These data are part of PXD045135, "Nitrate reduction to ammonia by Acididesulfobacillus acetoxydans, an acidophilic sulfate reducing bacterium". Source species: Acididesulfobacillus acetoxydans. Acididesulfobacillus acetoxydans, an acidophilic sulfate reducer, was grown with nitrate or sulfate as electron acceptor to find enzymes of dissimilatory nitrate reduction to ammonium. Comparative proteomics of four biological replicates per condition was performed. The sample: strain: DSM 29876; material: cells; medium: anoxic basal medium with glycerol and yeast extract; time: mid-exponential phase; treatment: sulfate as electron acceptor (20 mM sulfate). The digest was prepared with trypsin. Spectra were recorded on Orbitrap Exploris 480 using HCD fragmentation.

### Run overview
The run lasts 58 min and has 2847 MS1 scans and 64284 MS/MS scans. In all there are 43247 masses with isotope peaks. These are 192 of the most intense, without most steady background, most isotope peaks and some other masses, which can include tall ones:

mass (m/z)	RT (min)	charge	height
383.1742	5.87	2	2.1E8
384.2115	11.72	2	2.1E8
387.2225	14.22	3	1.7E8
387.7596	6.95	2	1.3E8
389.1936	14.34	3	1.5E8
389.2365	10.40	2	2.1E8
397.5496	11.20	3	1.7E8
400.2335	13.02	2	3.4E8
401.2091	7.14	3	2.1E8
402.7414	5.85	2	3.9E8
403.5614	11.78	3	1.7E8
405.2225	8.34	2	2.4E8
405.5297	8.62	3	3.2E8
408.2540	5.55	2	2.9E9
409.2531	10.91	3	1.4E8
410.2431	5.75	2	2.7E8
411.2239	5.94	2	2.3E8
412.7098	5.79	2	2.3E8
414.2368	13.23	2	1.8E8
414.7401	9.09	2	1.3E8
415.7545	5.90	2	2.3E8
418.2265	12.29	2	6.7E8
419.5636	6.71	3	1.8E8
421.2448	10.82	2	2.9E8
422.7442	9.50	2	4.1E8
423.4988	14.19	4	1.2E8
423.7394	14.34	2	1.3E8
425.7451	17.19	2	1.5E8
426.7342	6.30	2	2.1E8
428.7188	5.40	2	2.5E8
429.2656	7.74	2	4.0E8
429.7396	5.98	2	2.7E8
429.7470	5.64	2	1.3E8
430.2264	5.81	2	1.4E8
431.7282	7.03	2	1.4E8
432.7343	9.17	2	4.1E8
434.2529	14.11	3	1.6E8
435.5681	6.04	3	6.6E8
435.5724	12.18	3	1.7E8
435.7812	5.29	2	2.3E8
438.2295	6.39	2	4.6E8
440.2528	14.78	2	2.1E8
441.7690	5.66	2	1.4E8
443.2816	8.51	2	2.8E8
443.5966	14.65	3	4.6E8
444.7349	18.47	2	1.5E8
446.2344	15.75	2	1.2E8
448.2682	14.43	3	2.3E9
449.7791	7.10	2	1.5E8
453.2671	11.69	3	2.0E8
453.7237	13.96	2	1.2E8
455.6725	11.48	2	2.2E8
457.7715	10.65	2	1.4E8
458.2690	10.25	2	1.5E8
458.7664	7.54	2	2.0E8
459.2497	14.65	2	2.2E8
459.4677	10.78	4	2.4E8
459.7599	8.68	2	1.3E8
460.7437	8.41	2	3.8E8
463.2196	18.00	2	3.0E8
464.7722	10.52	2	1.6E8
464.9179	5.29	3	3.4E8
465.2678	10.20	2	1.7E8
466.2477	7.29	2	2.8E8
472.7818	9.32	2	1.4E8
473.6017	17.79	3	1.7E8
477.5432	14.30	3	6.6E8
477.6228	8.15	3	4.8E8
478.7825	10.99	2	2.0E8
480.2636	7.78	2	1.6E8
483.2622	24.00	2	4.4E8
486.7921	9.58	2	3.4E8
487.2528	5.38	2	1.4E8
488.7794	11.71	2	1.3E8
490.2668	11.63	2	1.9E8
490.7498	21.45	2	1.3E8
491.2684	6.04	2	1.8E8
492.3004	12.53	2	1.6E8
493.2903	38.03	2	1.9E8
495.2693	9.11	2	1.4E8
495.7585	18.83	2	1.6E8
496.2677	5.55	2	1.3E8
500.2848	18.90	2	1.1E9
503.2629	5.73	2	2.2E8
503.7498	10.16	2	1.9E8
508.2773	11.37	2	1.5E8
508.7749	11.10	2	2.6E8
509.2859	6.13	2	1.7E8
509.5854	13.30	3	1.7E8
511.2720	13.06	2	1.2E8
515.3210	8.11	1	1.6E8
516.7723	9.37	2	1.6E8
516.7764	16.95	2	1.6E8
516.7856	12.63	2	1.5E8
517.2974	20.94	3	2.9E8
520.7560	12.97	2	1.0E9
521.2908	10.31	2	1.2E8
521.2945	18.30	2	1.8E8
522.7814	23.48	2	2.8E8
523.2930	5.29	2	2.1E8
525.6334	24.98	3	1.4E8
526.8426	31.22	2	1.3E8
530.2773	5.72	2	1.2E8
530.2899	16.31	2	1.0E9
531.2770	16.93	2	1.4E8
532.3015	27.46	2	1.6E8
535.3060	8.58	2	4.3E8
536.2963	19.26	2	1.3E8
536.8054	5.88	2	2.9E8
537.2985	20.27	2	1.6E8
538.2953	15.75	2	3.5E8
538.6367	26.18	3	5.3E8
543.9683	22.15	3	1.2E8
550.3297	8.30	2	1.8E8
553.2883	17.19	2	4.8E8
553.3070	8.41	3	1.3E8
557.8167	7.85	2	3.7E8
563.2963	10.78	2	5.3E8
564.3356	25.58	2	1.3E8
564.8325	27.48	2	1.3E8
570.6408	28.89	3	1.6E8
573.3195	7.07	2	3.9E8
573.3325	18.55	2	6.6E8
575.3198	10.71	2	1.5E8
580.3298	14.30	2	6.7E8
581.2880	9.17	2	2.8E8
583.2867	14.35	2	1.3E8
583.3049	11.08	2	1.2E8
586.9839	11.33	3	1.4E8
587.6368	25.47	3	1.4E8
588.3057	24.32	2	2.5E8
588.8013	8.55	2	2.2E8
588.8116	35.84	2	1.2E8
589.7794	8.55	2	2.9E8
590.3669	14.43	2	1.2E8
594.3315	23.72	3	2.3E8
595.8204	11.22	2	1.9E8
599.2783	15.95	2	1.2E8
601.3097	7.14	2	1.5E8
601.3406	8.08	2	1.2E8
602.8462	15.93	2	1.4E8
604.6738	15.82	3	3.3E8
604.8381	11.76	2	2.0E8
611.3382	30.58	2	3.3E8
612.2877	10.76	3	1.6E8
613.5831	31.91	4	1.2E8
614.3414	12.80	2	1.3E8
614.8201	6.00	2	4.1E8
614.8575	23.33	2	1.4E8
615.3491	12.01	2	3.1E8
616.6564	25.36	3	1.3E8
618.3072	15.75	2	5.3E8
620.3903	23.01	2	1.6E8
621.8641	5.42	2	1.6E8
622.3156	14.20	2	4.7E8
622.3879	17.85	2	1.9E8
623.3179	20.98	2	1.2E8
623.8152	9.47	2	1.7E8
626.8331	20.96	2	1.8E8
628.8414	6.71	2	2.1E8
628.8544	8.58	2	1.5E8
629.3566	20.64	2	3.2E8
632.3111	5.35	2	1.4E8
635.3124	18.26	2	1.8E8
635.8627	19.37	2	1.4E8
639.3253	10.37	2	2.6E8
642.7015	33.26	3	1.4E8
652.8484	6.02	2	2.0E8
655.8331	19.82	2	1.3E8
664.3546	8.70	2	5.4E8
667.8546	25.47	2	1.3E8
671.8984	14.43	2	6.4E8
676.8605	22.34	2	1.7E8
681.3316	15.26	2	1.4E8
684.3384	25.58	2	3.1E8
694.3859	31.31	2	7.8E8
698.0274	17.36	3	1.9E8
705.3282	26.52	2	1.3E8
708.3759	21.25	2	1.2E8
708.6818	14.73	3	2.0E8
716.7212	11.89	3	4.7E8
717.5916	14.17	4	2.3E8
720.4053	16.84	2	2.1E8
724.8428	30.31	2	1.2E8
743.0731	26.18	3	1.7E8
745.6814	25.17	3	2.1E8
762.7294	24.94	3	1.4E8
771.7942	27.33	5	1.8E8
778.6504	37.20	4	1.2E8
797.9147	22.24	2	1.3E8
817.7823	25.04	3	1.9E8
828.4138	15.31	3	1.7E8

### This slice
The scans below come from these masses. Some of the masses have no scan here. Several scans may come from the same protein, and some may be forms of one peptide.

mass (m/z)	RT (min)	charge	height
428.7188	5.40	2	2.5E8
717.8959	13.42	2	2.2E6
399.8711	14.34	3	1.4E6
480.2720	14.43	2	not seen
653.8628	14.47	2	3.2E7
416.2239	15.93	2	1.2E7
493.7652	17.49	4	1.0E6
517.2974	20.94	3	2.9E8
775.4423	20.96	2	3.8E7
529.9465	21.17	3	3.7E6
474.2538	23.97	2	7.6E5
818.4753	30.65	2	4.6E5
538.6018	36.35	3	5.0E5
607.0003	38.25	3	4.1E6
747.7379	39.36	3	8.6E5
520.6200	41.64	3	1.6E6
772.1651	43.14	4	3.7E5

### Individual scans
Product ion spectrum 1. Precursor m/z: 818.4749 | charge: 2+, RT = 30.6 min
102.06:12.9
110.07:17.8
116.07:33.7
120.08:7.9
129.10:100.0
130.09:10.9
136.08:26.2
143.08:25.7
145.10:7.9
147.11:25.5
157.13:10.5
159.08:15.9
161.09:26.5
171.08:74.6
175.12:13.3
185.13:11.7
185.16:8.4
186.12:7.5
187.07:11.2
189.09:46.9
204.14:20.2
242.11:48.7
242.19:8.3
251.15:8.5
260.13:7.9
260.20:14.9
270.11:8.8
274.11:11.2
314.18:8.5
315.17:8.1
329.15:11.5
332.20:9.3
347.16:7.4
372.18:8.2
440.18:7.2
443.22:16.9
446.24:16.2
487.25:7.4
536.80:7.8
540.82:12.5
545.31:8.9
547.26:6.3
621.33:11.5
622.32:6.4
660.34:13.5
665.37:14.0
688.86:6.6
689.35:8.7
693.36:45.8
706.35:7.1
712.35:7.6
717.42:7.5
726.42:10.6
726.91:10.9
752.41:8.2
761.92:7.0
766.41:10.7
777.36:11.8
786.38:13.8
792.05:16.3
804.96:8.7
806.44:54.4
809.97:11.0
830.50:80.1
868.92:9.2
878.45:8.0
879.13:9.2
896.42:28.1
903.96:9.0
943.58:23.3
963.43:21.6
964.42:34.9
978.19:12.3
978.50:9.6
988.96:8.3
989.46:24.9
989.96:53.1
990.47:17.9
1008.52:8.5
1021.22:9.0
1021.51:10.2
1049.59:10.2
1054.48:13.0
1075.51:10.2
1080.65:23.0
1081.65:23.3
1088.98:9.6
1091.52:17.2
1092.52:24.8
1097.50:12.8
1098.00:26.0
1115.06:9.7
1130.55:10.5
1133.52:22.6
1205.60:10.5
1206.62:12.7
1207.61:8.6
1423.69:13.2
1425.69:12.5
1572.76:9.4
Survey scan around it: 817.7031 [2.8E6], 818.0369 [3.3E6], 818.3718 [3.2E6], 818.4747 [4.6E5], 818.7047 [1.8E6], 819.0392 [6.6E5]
Ranked matches:
- LAEELHLPSVSTVLK [0.99]
Marked peaks: immonium E at 102.06, immonium H at 110.07, y1-H2O at 129.10, y1-NH3 at 130.09, y1 at 147.11, a2 at 157.13, b2 at 185.13, y2-H2O at 242.19, y2 at 260.20, EEL internal at 372.18, b4 at 443.22, y10²⁺ at 540.82, a6 at 665.37, b6 at 693.36, y13²⁺ at 726.42, b7 at 806.44, parent-NH3²⁺ at 809.97, y8 at 830.50, y9 at 943.58, y10 at 1080.65, y10 13C at 1081.65
Probably mixed in: STASEGEGYFSMIKGMDDVNQGK (3+), giving b2 at 189.09, y2 at 204.14, b3 at 260.13, y3 at 332.20, b4 at 347.16, y9 at 963.43, y10 at 1091.52

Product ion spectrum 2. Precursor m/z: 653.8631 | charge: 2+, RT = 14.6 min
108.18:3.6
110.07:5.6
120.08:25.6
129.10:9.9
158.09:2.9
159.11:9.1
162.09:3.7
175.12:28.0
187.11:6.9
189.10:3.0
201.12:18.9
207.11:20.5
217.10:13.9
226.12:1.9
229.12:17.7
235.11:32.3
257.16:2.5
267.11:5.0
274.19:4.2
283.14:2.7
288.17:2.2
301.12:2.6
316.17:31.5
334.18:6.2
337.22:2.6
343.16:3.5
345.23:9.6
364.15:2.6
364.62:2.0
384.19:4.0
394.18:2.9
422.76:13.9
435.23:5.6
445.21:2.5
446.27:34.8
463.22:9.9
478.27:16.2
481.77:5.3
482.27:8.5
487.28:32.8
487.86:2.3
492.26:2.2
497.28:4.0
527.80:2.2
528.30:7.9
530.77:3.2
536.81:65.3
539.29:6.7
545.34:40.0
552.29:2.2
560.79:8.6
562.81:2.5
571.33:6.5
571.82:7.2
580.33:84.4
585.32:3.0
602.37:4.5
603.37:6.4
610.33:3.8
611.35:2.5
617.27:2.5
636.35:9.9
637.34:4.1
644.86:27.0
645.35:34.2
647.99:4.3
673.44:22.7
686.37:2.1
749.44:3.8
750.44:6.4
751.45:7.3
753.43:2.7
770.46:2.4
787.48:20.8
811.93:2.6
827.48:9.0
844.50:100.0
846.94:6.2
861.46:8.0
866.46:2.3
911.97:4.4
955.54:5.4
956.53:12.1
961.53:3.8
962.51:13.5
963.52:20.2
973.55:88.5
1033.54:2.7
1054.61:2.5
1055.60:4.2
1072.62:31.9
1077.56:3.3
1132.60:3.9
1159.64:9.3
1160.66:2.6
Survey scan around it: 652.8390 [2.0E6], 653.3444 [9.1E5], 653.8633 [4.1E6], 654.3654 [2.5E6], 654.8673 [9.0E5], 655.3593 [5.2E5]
Ranked matches:
- FSVEGNKVTAVR [0.99]
Marked peaks: immonium F at 120.08, y1-NH3 at 158.09, SV-CO internal at 159.11, y1 at 175.12, SV internal at 187.11, VT internal at 201.12, a2 at 207.11, b2-H2O at 217.10, VE internal at 229.12, b2 at 235.11, y2-NH3 at 257.16, y2 at 274.19, EGN internal at 301.12, b3-H2O at 316.17, b3 at 334.18, y6²⁺ at 337.22, y3 at 345.23, y8²⁺ at 422.76, a4 at 435.23, b4-H2O at 445.21, y4 at 446.27, b4 at 463.22, y9-H2O²⁺ at 478.27, y9²⁺ at 487.28, y10-H2O²⁺ at 527.80, y10-NH3²⁺ at 528.30, y10²⁺ at 536.81, y5 at 545.34, y11-H2O²⁺ at 571.33, y11²⁺ at 580.33, parent-H2O²⁺ at 644.86, parent-NH3²⁺ at 645.35, y6 at 673.44, y7-NH3 at 770.46, y7 at 787.48, y8-NH3 at 827.48, y8 at 844.50, b8 at 861.46, y9-H2O at 955.54, y9-NH3 at 956.53, y9 at 973.55, b10 at 1033.54, y10-H2O at 1054.61, y10-NH3 at 1055.60, y10 at 1072.62, b11 at 1132.60

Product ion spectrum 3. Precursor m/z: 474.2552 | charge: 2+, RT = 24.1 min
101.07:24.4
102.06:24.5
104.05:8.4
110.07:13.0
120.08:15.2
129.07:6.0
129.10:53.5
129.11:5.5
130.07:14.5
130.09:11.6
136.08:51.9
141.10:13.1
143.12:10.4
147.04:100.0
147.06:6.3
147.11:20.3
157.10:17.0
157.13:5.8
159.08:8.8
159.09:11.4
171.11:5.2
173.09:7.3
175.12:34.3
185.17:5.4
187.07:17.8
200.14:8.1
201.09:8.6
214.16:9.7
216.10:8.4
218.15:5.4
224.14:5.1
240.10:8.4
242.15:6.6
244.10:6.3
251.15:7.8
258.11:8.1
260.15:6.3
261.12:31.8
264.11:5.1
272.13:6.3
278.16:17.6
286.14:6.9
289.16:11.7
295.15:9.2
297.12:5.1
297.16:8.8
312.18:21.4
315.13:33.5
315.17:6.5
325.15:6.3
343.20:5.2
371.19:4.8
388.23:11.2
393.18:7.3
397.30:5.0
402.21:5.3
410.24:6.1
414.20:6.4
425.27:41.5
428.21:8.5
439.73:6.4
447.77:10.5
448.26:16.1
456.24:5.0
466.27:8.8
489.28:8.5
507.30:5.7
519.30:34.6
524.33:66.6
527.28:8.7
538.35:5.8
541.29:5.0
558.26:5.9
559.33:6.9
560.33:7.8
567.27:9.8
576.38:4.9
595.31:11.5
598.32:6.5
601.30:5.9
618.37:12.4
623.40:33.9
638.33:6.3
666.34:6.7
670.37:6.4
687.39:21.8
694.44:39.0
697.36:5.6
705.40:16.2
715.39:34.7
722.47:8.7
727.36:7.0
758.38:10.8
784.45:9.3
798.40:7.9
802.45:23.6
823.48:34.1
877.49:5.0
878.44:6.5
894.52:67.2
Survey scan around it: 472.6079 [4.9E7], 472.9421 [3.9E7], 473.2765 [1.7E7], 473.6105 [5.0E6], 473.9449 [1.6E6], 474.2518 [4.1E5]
Ranked matches: unidentified

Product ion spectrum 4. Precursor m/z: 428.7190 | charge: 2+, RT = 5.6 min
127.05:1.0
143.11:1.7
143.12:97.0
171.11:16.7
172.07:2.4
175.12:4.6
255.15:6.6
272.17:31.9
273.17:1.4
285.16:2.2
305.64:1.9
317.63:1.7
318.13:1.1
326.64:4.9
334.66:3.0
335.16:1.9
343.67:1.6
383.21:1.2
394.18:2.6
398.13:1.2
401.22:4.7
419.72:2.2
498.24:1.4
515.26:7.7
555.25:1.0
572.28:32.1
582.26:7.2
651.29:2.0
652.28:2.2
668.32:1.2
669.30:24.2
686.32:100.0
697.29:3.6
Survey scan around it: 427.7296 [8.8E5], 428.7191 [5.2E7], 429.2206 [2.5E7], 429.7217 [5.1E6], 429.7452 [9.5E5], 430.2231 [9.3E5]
Ranked matches:
- GINGNEPR [0.99]
Marked peaks: a2 at 143.12, b2 at 171.11, NG internal at 172.07, y1 at 175.12, y2-NH3 at 255.15, y2 at 272.17, b3 at 285.16, y6-H2O²⁺ at 334.66, y6-NH3²⁺ at 335.16, y6²⁺ at 343.67, y3-H2O at 383.21, y3 at 401.22, parent-H2O²⁺ at 419.72, y4-NH3 at 498.24, y4 at 515.26, y5-NH3 at 555.25, y5 at 572.28, y6-H2O at 668.32, y6-NH3 at 669.30, y6 at 686.32

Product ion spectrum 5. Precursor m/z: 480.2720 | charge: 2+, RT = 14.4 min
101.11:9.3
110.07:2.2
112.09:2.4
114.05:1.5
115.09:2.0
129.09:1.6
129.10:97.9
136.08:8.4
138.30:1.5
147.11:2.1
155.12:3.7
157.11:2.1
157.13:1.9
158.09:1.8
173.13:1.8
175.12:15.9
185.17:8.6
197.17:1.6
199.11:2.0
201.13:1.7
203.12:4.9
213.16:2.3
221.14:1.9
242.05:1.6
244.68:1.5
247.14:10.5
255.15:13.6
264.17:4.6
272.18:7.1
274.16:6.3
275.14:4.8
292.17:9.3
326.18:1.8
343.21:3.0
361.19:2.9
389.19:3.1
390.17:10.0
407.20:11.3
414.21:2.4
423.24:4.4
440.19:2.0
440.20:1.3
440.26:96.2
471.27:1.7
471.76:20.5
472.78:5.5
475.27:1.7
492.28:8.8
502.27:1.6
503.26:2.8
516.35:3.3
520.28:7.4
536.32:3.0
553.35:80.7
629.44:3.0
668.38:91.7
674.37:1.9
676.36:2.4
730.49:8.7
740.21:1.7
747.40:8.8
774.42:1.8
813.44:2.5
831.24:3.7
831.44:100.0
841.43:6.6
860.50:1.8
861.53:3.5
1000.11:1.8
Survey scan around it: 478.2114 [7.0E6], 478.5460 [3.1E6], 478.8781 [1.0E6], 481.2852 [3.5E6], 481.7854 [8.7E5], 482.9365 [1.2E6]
Ranked matches:
- KYDLPAPR [0.99]
Marked peaks: a1 at 101.11, immonium R-NH3 at 112.09, immonium Y at 136.08, y1-H2O at 157.11, y1-NH3 at 158.09, y1 at 175.12, y2-NH3 at 255.15, a2 at 264.17, y2 at 272.18, b2-H2O at 274.16, b2-NH3 at 275.14, b2 at 292.17, y3-NH3 at 326.18, y3 at 343.21, b3-H2O at 389.19, b3-NH3 at 390.17, b3 at 407.20, y4-NH3 at 423.24, y4 at 440.26, parent-NH3²⁺ at 471.76, a4 at 492.28, b4-H2O at 502.27, b4-NH3 at 503.26, b4 at 520.28, y5-NH3 at 536.32, y5 at 553.35, y6 at 668.38, y7 at 831.44

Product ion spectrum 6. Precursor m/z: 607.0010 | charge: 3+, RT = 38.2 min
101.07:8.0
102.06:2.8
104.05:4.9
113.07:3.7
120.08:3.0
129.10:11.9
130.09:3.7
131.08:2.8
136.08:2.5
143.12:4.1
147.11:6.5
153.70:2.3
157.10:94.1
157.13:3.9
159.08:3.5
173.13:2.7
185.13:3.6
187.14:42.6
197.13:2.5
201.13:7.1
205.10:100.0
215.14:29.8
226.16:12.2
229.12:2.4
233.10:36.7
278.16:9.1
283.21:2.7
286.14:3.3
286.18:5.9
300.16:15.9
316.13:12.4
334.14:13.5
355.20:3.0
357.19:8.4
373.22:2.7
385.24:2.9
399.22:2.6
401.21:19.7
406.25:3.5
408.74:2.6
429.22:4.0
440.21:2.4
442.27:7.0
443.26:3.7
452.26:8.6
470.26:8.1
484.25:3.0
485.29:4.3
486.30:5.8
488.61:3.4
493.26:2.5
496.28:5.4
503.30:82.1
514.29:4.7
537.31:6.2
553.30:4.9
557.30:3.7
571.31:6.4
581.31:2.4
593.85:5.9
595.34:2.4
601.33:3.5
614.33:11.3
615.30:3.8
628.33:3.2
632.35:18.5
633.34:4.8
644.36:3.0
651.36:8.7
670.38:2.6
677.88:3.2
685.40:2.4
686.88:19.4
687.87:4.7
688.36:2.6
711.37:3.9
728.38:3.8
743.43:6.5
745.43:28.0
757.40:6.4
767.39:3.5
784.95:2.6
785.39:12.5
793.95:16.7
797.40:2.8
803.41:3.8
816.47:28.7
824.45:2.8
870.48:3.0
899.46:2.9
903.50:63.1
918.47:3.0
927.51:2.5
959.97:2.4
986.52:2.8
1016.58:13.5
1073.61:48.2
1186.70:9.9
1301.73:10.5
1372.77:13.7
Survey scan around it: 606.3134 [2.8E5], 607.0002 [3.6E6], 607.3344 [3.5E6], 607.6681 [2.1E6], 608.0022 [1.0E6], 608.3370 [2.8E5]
Ranked matches:
- TMTLADLGLSALEPKMK [0.99]
Marked peaks: immonium E at 102.06, immonium M at 104.05, y1-H2O at 129.10, y1-NH3 at 130.09, SA-CO internal at 131.08, y1 at 147.11, LA-CO internal at 157.13, SA internal at 159.08, LS-CO internal at 173.13, LA internal at 185.13, TL-CO internal at 187.14, TL-H2O internal at 197.13, LS internal at 201.13, a2 at 205.10, TL internal at 215.14, PK internal at 226.16, DL internal at 229.12, b2 at 233.10, y2 at 278.16, DLG internal at 286.14, TLA internal at 286.18, LAD internal at 300.16, b3-H2O at 316.13, b3 at 334.14, EPK internal at 355.20, y6²⁺ at 373.22, LSAL internal at 385.24, DLGL internal at 399.22, TLAD internal at 401.21, y3 at 406.25, y7²⁺ at 408.74, b4-H2O at 429.22, y8²⁺ at 452.26, y4-H2O at 485.29, y4 at 503.30, y10²⁺ at 537.31, y11²⁺ at 593.85, parent-NH3³⁺ at 601.33, y5-H2O at 614.33, y5 at 632.35, y12²⁺ at 651.36, y13-H2O²⁺ at 677.88, y13²⁺ at 686.88, b7-H2O at 728.38, y14²⁺ at 743.43, y6 at 745.43, y15-H2O²⁺ at 784.95, b8-H2O at 785.39, y15²⁺ at 793.95, b8 at 803.41, y7 at 816.47, y8 at 903.50, y9 at 1016.58, y10 at 1073.61, y11 at 1186.70, y12 at 1301.73, y13 at 1372.77

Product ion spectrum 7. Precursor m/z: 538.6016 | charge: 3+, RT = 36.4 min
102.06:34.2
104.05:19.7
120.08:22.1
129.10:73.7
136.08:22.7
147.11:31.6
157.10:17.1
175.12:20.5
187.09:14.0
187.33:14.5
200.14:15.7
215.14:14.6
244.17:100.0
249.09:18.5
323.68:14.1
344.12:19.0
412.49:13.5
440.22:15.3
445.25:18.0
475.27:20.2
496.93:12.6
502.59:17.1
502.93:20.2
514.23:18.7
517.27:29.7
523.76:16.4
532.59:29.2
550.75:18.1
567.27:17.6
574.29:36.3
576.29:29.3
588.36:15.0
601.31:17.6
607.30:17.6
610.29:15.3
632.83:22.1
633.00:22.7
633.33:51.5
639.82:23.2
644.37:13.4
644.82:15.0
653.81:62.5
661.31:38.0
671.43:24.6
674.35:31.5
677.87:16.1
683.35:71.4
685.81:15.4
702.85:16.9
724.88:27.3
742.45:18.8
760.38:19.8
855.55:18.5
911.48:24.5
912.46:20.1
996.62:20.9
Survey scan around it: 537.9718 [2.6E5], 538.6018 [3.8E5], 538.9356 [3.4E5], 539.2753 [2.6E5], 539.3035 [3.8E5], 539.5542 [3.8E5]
Ranked matches:
- TM(ox)TLADLGLSALEPK, carrying a calcium ion in place of two protons (+37.947 Da) at an undetermined site [0.40]
- something unlisted [0.60]
Marked peaks: immonium E at 102.06, immonium M at 104.05, y1-H2O at 129.10, y1 at 147.11, y2 at 244.17, b2 at 249.09, parent-CH4SO³⁺ at 517.27, parent-H2O³⁺ at 532.59, y11-H2O²⁺ at 567.27, y11²⁺ at 576.29, y12²⁺ at 632.83, y6 at 644.37, y13-H2O²⁺ at 674.35, y13²⁺ at 683.35

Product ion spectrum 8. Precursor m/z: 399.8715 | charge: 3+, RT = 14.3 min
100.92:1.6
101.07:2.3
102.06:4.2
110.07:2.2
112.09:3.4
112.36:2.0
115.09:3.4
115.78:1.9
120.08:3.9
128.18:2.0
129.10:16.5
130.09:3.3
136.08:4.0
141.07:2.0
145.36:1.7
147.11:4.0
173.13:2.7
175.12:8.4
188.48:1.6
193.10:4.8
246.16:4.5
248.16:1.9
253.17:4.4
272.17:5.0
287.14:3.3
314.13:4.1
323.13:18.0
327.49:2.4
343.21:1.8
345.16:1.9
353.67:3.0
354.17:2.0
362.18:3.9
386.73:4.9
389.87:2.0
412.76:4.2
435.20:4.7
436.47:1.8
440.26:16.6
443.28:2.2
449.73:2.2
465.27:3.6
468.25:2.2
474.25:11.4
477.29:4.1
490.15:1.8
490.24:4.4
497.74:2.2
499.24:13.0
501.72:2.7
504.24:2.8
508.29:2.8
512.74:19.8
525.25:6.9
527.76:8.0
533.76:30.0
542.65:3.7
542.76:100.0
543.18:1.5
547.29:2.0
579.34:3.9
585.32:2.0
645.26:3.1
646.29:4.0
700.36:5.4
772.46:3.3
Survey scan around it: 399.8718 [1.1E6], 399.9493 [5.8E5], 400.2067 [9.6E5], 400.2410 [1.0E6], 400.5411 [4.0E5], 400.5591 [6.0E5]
Against scan 5, the neutral mass is about 238.06 Da heavier. Shared peaks include scan 5's y1, y2, y3 and y4. Moved by the same mass: that scan's b3 to 645.26 (b5 here).
Ranked matches:
- ISKYDLPAPR and a calcium ion in place of two protons (+37.947 Da), position not fixed by the fragments [0.90]
Marked peaks: immonium R-NH3 at 112.09, immonium Y at 136.08, a2 at 173.13, y1 at 175.12, y2 at 272.17, b5-H2O²⁺ at 314.13, b5²⁺ at 323.13, y3 at 343.21, y6-NH3²⁺ at 345.16, y9³⁺ at 362.18, y7²⁺ at 435.20, y4 at 440.26, y8-H2O²⁺ at 490.24, y8²⁺ at 499.24, y9-H2O²⁺ at 533.76, y9²⁺ at 542.76, b5 at 645.26

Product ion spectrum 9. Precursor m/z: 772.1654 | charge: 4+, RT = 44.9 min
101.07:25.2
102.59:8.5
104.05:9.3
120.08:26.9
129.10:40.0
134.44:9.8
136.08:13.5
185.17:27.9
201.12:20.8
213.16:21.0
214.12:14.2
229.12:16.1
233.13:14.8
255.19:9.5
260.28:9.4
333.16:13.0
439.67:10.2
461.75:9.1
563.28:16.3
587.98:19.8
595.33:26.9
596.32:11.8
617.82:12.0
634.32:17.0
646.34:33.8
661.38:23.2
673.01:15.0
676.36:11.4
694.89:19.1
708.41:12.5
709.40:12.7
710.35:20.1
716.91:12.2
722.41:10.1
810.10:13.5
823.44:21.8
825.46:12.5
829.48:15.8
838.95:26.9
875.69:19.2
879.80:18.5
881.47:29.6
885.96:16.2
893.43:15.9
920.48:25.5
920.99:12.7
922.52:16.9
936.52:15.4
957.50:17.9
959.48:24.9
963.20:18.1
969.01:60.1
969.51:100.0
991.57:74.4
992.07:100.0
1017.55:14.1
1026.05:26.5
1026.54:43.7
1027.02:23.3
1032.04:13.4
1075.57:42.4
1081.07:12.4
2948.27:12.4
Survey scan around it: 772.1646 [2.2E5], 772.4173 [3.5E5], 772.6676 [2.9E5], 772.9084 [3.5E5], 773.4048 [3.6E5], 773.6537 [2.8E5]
Ranked matches:
- IDPNGVNLIVNPYDEFALEEGIRLKEK [0.90]
Marked peaks: immonium F at 120.08, y1-H2O at 129.10, immonium Y at 136.08, a2 at 201.12, b2 at 229.12, PNGVNL internal at 595.33, y16³⁺ at 646.34, y12-NH3²⁺ at 708.41, b7 at 710.35, y12²⁺ at 716.91, b8 at 823.44, y14²⁺ at 838.95, y15²⁺ at 920.48, b9 at 936.52, y16²⁺ at 969.01, y16²⁺ 13C at 969.51, y17²⁺ at 1026.05, y18²⁺ at 1075.57

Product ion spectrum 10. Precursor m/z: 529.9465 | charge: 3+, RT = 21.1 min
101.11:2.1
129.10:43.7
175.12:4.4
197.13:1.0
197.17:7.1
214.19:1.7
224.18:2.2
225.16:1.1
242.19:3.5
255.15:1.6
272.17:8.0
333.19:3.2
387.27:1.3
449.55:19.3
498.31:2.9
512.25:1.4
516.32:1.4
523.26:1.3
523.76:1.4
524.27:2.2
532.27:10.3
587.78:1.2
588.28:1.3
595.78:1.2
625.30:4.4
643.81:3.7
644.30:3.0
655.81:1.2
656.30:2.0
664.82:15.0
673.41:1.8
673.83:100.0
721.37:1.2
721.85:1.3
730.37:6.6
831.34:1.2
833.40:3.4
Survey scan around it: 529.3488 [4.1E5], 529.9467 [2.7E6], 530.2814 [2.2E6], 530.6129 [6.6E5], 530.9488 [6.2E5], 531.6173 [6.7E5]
Ranked matches:
- KIPGEPAAAAQELVR + a calcium ion in place of two protons (+37.947 Da) (site open) [0.40]
- something unlisted [0.60]
Marked peaks: a1 at 101.11, y1 at 175.12, a2 at 214.19, b2-H2O at 224.18, b2-NH3 at 225.16, b2 at 242.19, y3 at 387.27, y13³⁺ at 449.55, y4-H2O at 498.31, y4 at 516.32, parent-NH3³⁺ at 524.27, y11-H2O²⁺ at 587.78, y11-H2O²⁺ 13C at 588.28, y12²⁺ at 625.30, y13-H2O²⁺ at 664.82, y13²⁺ at 673.83, y14-H2O²⁺ at 721.37, y14-NH3²⁺ at 721.85, y14²⁺ at 730.37

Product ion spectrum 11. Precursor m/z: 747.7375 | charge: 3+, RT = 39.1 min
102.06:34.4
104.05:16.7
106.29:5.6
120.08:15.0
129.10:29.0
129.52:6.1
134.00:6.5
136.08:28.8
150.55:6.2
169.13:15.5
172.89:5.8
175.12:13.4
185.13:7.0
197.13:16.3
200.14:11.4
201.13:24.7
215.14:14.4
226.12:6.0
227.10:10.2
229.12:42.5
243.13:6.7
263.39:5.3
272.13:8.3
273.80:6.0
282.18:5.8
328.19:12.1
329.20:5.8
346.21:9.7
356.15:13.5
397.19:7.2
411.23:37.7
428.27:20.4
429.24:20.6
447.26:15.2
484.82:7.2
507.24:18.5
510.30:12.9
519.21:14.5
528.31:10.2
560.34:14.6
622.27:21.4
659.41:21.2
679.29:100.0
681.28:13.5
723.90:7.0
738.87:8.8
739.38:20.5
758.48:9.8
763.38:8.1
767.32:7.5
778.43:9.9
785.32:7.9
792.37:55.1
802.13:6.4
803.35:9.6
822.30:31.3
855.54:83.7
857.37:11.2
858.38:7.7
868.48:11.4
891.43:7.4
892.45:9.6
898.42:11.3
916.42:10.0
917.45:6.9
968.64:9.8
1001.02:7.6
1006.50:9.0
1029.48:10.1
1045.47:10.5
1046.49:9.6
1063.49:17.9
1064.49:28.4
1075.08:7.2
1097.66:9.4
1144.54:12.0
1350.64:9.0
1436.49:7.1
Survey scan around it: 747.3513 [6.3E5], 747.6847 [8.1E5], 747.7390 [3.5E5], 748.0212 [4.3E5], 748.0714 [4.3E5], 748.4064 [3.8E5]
Ranked matches:
- EIDGGTETLEVELPVVLTAQK [0.99]
Marked peaks: a1 at 102.06, y1-H2O at 129.10, a2 at 215.14, b2 at 243.13, y3 at 346.21, y8²⁺ at 428.27, y4-H2O at 429.24, y4 at 447.26, y9²⁺ at 484.82, y5 at 560.34, y6 at 659.41, y7 at 758.48, b8-H2O at 785.32, b8 at 803.35, y8 at 855.54, b9-H2O at 898.42, b9 at 916.42, y9 at 968.64, b10 at 1045.47, y10 at 1097.66, b11 at 1144.54
Probably mixed in: VEVTVPEEYMGDVIGDMNSR (3+), giving y1 at 175.12, b2 at 229.12, b3 at 328.19, y4 at 507.24, b5 at 528.31, y5 at 622.27, y6 at 679.29, y7 at 792.37, y10 at 1063.49

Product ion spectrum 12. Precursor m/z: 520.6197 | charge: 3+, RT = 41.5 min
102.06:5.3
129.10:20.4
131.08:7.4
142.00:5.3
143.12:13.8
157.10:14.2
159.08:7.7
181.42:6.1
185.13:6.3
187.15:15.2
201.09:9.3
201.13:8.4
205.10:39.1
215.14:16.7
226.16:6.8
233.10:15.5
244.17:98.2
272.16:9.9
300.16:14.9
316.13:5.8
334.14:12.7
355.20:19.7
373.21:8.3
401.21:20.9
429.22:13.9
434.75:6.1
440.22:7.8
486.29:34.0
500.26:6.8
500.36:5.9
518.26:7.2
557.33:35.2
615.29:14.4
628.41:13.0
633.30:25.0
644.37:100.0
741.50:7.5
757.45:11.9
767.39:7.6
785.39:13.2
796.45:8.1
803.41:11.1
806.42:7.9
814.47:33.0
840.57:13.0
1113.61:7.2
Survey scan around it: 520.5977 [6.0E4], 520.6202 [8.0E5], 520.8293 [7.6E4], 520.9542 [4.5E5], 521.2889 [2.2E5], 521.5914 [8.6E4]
Compared with scan 6, the neutral mass is about 259.14 Da lighter. The peaks in common include that scan's b2, b3 and b8. Moved by the same mass: scan 6's y4 to 244.17 (y2 here), y5 to 373.21 (y3 here), y6 to 486.29 (y4 here), y7 to 557.33 (y5 here), y8 to 644.37 (y6 here).
Ranked matches:
- TMTLADLGLSALEPK [0.99]
Marked peaks: immonium E at 102.06, y1-H2O at 129.10, SA-CO internal at 131.08, SA internal at 159.08, LA internal at 185.13, TL-CO internal at 187.15, LS internal at 201.13, a2 at 205.10, TL internal at 215.14, y2-H2O at 226.16, b2 at 233.10, y2 at 244.17, LSA internal at 272.16, LAD internal at 300.16, b3-H2O at 316.13, b3 at 334.14, y3-H2O at 355.20, y3 at 373.21, TLAD internal at 401.21, b4-H2O at 429.22, y4 at 486.29, b5-H2O at 500.26, b5 at 518.26, y5 at 557.33, b6-H2O at 615.29, b6 at 633.30, y6 at 644.37, y7 at 757.45, b8-H2O at 785.39, y8-H2O at 796.45, b8 at 803.41, y8 at 814.47, y11 at 1113.61

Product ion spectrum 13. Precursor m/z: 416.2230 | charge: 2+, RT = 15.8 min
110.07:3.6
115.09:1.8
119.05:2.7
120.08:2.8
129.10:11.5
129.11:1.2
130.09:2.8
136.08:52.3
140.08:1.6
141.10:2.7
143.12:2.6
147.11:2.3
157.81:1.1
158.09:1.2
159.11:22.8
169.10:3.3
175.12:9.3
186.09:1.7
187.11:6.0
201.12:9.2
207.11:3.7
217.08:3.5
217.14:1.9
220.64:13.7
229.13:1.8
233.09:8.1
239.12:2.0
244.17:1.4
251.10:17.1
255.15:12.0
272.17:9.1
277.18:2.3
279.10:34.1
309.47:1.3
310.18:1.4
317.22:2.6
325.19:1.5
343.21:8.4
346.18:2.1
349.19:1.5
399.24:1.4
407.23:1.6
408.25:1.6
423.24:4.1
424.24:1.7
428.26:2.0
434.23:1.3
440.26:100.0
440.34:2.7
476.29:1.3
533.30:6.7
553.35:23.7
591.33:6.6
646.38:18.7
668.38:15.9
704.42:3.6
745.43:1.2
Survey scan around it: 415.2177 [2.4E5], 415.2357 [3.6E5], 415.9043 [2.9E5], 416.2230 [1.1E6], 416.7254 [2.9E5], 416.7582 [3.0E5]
Compared with scan 5, this peptide measures about 128.10 Da lighter. Shared peaks include scan 5's y1, y2, y3, y4, y5 and y6. Shifted by that mass: that scan's b3 to 279.10 (b2 here).
Ranked matches:
- YDLPAPR [0.99]
Marked peaks: immonium R at 129.11, immonium Y at 136.08, PA-CO internal at 141.10, y1-NH3 at 158.09, PA internal at 169.10, y1 at 175.12, y4²⁺ at 220.64, a2 at 251.10, y2-NH3 at 255.15, y2 at 272.17, y5²⁺ at 277.18, b2 at 279.10, y3 at 343.21, y4-NH3 at 423.24, y4 at 440.26, y5 at 553.35, y6 at 668.38

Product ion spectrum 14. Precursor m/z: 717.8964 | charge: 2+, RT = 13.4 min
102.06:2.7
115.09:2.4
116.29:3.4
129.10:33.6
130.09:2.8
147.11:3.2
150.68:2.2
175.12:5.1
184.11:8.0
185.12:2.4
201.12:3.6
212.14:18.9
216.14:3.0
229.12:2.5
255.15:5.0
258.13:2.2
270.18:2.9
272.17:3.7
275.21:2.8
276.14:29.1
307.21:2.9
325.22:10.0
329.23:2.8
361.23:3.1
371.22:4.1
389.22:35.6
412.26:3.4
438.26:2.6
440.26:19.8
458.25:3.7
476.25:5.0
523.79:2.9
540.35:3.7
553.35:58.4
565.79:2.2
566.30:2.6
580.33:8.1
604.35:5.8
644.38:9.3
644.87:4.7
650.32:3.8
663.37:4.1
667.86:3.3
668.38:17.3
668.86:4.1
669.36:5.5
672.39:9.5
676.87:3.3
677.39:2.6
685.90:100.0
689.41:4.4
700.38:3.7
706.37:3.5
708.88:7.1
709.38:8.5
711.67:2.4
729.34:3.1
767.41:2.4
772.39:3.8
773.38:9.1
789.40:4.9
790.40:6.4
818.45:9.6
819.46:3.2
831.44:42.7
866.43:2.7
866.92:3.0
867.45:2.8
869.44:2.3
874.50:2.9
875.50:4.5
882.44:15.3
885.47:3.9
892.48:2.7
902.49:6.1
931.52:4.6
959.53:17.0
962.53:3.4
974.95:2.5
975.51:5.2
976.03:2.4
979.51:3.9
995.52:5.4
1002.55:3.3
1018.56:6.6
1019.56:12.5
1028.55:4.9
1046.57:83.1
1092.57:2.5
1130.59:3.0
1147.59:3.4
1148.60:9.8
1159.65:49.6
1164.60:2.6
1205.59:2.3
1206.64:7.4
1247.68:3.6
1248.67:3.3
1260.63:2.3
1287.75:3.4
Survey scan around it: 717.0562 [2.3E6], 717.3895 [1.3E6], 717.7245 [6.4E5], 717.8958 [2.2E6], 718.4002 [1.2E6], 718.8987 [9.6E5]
Compared with scan 5, this peptide measures about 475.25 Da heavier. Shared peaks include scan 5's y1, y2, y4, y5, y6 and y7. Moved by the same mass: scan 5's b2 to 767.41 (b6 here), b3 to 882.44 (b7 here).
Ranked matches:
- M(ox)KISKYDLPAPR [0.99]
Marked peaks: y1 at 175.12, b2-CH4SO at 212.14, SK internal at 216.14, DL internal at 229.12, y2-NH3 at 255.15, b2-H2O at 258.13, y2 at 272.17, b2 at 276.14, b3-CH4SO at 325.22, a3 at 361.23, b3-H2O at 371.22, b3 at 389.22, b4-CH4SO at 412.26, y4 at 440.26, b4 at 476.25, y9²⁺ at 523.79, b5-CH4SO at 540.35, y5 at 553.35, y10²⁺ at 580.33, b5 at 604.35, y11²⁺ at 644.38, y6 at 668.38, parent-CH4SO²⁺ at 685.90, parent-NH3²⁺ at 709.38, b6 at 767.41, b7-CH4SO at 818.45, y7 at 831.44, b7 at 882.44, y8 at 959.53, y9 at 1046.57, b9 at 1092.57, y10 at 1159.65, y11 at 1287.75
Probably mixed in: VTKEETTIVEGSGQTAEIKK (3+), giving y1 at 147.11, b2 at 201.12, y2 at 275.21, b7 at 789.40, y8 at 874.50, b8 at 902.49, y10 at 1018.56, b10 at 1130.59

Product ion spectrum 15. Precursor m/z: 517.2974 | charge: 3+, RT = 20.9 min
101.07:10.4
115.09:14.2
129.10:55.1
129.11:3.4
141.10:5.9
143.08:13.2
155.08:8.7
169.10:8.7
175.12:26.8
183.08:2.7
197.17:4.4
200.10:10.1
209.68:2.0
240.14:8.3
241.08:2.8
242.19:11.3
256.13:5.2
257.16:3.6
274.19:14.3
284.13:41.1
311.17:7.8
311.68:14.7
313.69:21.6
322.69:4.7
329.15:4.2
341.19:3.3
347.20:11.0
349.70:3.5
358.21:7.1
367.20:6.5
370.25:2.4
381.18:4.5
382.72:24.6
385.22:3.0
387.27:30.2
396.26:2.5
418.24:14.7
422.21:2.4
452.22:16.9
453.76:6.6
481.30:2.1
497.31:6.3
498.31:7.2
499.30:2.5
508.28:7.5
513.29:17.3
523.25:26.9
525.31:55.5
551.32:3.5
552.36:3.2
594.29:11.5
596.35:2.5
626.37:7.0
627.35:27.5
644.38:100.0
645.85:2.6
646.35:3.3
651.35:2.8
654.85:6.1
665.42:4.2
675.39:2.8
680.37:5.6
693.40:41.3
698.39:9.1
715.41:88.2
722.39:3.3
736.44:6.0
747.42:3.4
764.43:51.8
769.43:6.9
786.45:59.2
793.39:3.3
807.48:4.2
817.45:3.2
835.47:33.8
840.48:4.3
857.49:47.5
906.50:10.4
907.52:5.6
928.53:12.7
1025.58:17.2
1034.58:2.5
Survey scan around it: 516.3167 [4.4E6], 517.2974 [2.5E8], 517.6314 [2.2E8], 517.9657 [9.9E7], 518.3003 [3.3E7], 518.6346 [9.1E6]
Ranked matches:
- KIPGEPAAAAQELVR [0.99]
Marked peaks: immonium Q at 101.07, AA-CO internal at 115.09, immonium R at 129.11, PA-CO internal at 141.10, AA internal at 143.08, PG internal at 155.08, PA internal at 169.10, y1 at 175.12, AQ internal at 200.10, PAA internal at 240.14, b2 at 242.19, y2-NH3 at 257.16, y2 at 274.19, PGE internal at 284.13, PAAA internal at 311.17, b6²⁺ at 311.68, y5-H2O²⁺ at 313.69, y5²⁺ at 322.69, AQE internal at 329.15, b7²⁺ at 347.20, y6-NH3²⁺ at 349.70, y6²⁺ at 358.21, y3-NH3 at 370.25, PGEP internal at 381.18, b8²⁺ at 382.72, y3 at 387.27, b4 at 396.26, b9²⁺ at 418.24, PGEPA internal at 452.22, b10²⁺ at 453.76, y4-H2O at 498.31, b5-NH3 at 508.28, y10²⁺ at 513.29, PGEPAA internal at 523.25, b5 at 525.31, y5-H2O at 626.37, y5-NH3 at 627.35, y5 at 644.38, y13-H2O²⁺ at 645.85, y13-H2O²⁺ 13C at 646.35, y13²⁺ at 654.85, b7-H2O at 675.39, b7 at 693.40, y6-NH3 at 698.39, y6 at 715.41, a8 at 736.44, b8 at 764.43, y7-NH3 at 769.43, y7 at 786.45, a9 at 807.48, b9 at 835.47, y8 at 857.49, b10 at 906.50, y9 at 928.53, y10 at 1025.58, b11 at 1034.58

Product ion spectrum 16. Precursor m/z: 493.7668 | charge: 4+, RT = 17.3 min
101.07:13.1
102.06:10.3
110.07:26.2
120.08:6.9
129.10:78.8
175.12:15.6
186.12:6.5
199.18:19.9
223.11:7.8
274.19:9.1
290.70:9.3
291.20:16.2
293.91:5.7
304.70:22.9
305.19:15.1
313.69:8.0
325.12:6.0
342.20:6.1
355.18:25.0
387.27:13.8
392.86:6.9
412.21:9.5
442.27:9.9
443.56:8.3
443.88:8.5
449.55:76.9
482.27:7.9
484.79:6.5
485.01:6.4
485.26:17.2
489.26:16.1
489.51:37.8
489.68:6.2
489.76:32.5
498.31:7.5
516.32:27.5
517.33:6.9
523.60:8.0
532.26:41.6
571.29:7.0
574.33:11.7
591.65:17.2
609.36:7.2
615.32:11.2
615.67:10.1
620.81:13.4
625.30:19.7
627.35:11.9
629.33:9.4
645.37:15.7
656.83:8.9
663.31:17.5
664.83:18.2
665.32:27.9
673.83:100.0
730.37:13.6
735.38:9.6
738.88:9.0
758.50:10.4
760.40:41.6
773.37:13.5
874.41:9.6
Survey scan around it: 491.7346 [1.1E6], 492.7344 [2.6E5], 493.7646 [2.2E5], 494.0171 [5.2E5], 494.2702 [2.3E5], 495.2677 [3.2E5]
Relative to scan 15, this peptide measures about 422.17 Da heavier. The peaks in common include scan 15's y1, y2 and y3. Shifted by that mass, divided by the ion's charge: scan 15's b9²⁺ to 629.33 (b13²⁺ here), b10²⁺ to 664.83 (b14²⁺ here).
Ranked matches:
- QAGKKIPGEPAAAAQELVR and a potassium ion in place of a proton (+37.956 Da), position not fixed by the fragments [0.90]
Marked peaks: a1 at 101.07, immonium E at 102.06, y1 at 175.12, GK internal at 186.12, y2 at 274.19, b6-H2O²⁺ at 304.70, b6-NH3²⁺ at 305.19, y5-H2O²⁺ at 313.69, ELV internal at 342.20, y3 at 387.27, b14³⁺ at 443.56, parent-H2O⁴⁺ at 489.26, parent-NH3⁴⁺ at 489.51, y4-H2O at 498.31, y4 at 516.32, y17³⁺ at 591.65, b6-NH3 at 609.36, y18³⁺ at 615.32, b13-NH3²⁺ at 620.81, y12²⁺ at 625.30, y5-NH3 at 627.35, b13²⁺ at 629.33, b14²⁺ at 664.83, y13-NH3²⁺ at 665.32, y13²⁺ at 673.83, y14²⁺ at 730.37

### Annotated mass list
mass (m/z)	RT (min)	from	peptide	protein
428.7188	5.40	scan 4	GINGNEPR	Electron transfer flavoprotein subunit beta (A0A8S0X370)
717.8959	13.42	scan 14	M(ox)KISKYDLPAPR	Electron transfer flavoprotein subunit beta (A0A8S0X370)
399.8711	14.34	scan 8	ISKYDLPAPR with a calcium ion in place of two protons (+37.947 Da) (unlocalised)	Electron transfer flavoprotein subunit beta (A0A8S0X370)
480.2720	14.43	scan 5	KYDLPAPR	Electron transfer flavoprotein subunit beta (A0A8S0X370)
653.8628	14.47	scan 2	FSVEGNKVTAVR	Electron transfer flavoprotein subunit beta (A0A8S0X370)
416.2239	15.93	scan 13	YDLPAPR	Electron transfer flavoprotein subunit beta (A0A8S0X370)
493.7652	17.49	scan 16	QAGKKIPGEPAAAAQELVR and a potassium ion in place of a proton (+37.956 Da), position not fixed by the fragments	Electron transfer flavoprotein subunit beta (A0A8S0X370)
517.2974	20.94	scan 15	KIPGEPAAAAQELVR	Electron transfer flavoprotein subunit beta (A0A8S0X370)
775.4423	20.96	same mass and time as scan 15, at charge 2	KIPGEPAAAAQELVR	Electron transfer flavoprotein subunit beta (A0A8S0X370)
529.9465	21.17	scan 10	KIPGEPAAAAQELVR with a calcium ion in place of two protons (+37.947 Da); the site is not settled (only a guess)	Electron transfer flavoprotein subunit beta (A0A8S0X370), if the peptide is right
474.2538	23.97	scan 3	not assigned	-
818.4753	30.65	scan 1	LAEELHLPSVSTVLK	Electron transfer flavoprotein subunit beta (A0A8S0X370)
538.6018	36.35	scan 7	TM(ox)TLADLGLSALEPK with a calcium ion in place of two protons (+37.947 Da); the site is not settled (only a guess)	Electron transfer flavoprotein subunit beta (A0A8S0X370), if the peptide is right
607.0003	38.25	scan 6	TMTLADLGLSALEPKMK	Electron transfer flavoprotein subunit beta (A0A8S0X370)
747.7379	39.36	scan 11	EIDGGTETLEVELPVVLTAQK	Electron transfer flavoprotein subunit beta (A0A8S0X370)
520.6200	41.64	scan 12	TMTLADLGLSALEPK	Electron transfer flavoprotein subunit beta (A0A8S0X370)
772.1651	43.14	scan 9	IDPNGVNLIVNPYDEFALEEGIRLKEK	Electron transfer flavoprotein subunit beta (A0A8S0X370)

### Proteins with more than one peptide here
- Scans 1, 2, 4, 5, 6, 8, 9, 11, 12, 13, 14, 15 and 16: 13 peptides of Electron transfer flavoprotein subunit beta (DEACI_0459, A0A8S0X370). These scans cover residues 25-51, 131-186 and 203-248 of its 257 residues. Scans 7 and 10 may belong here too.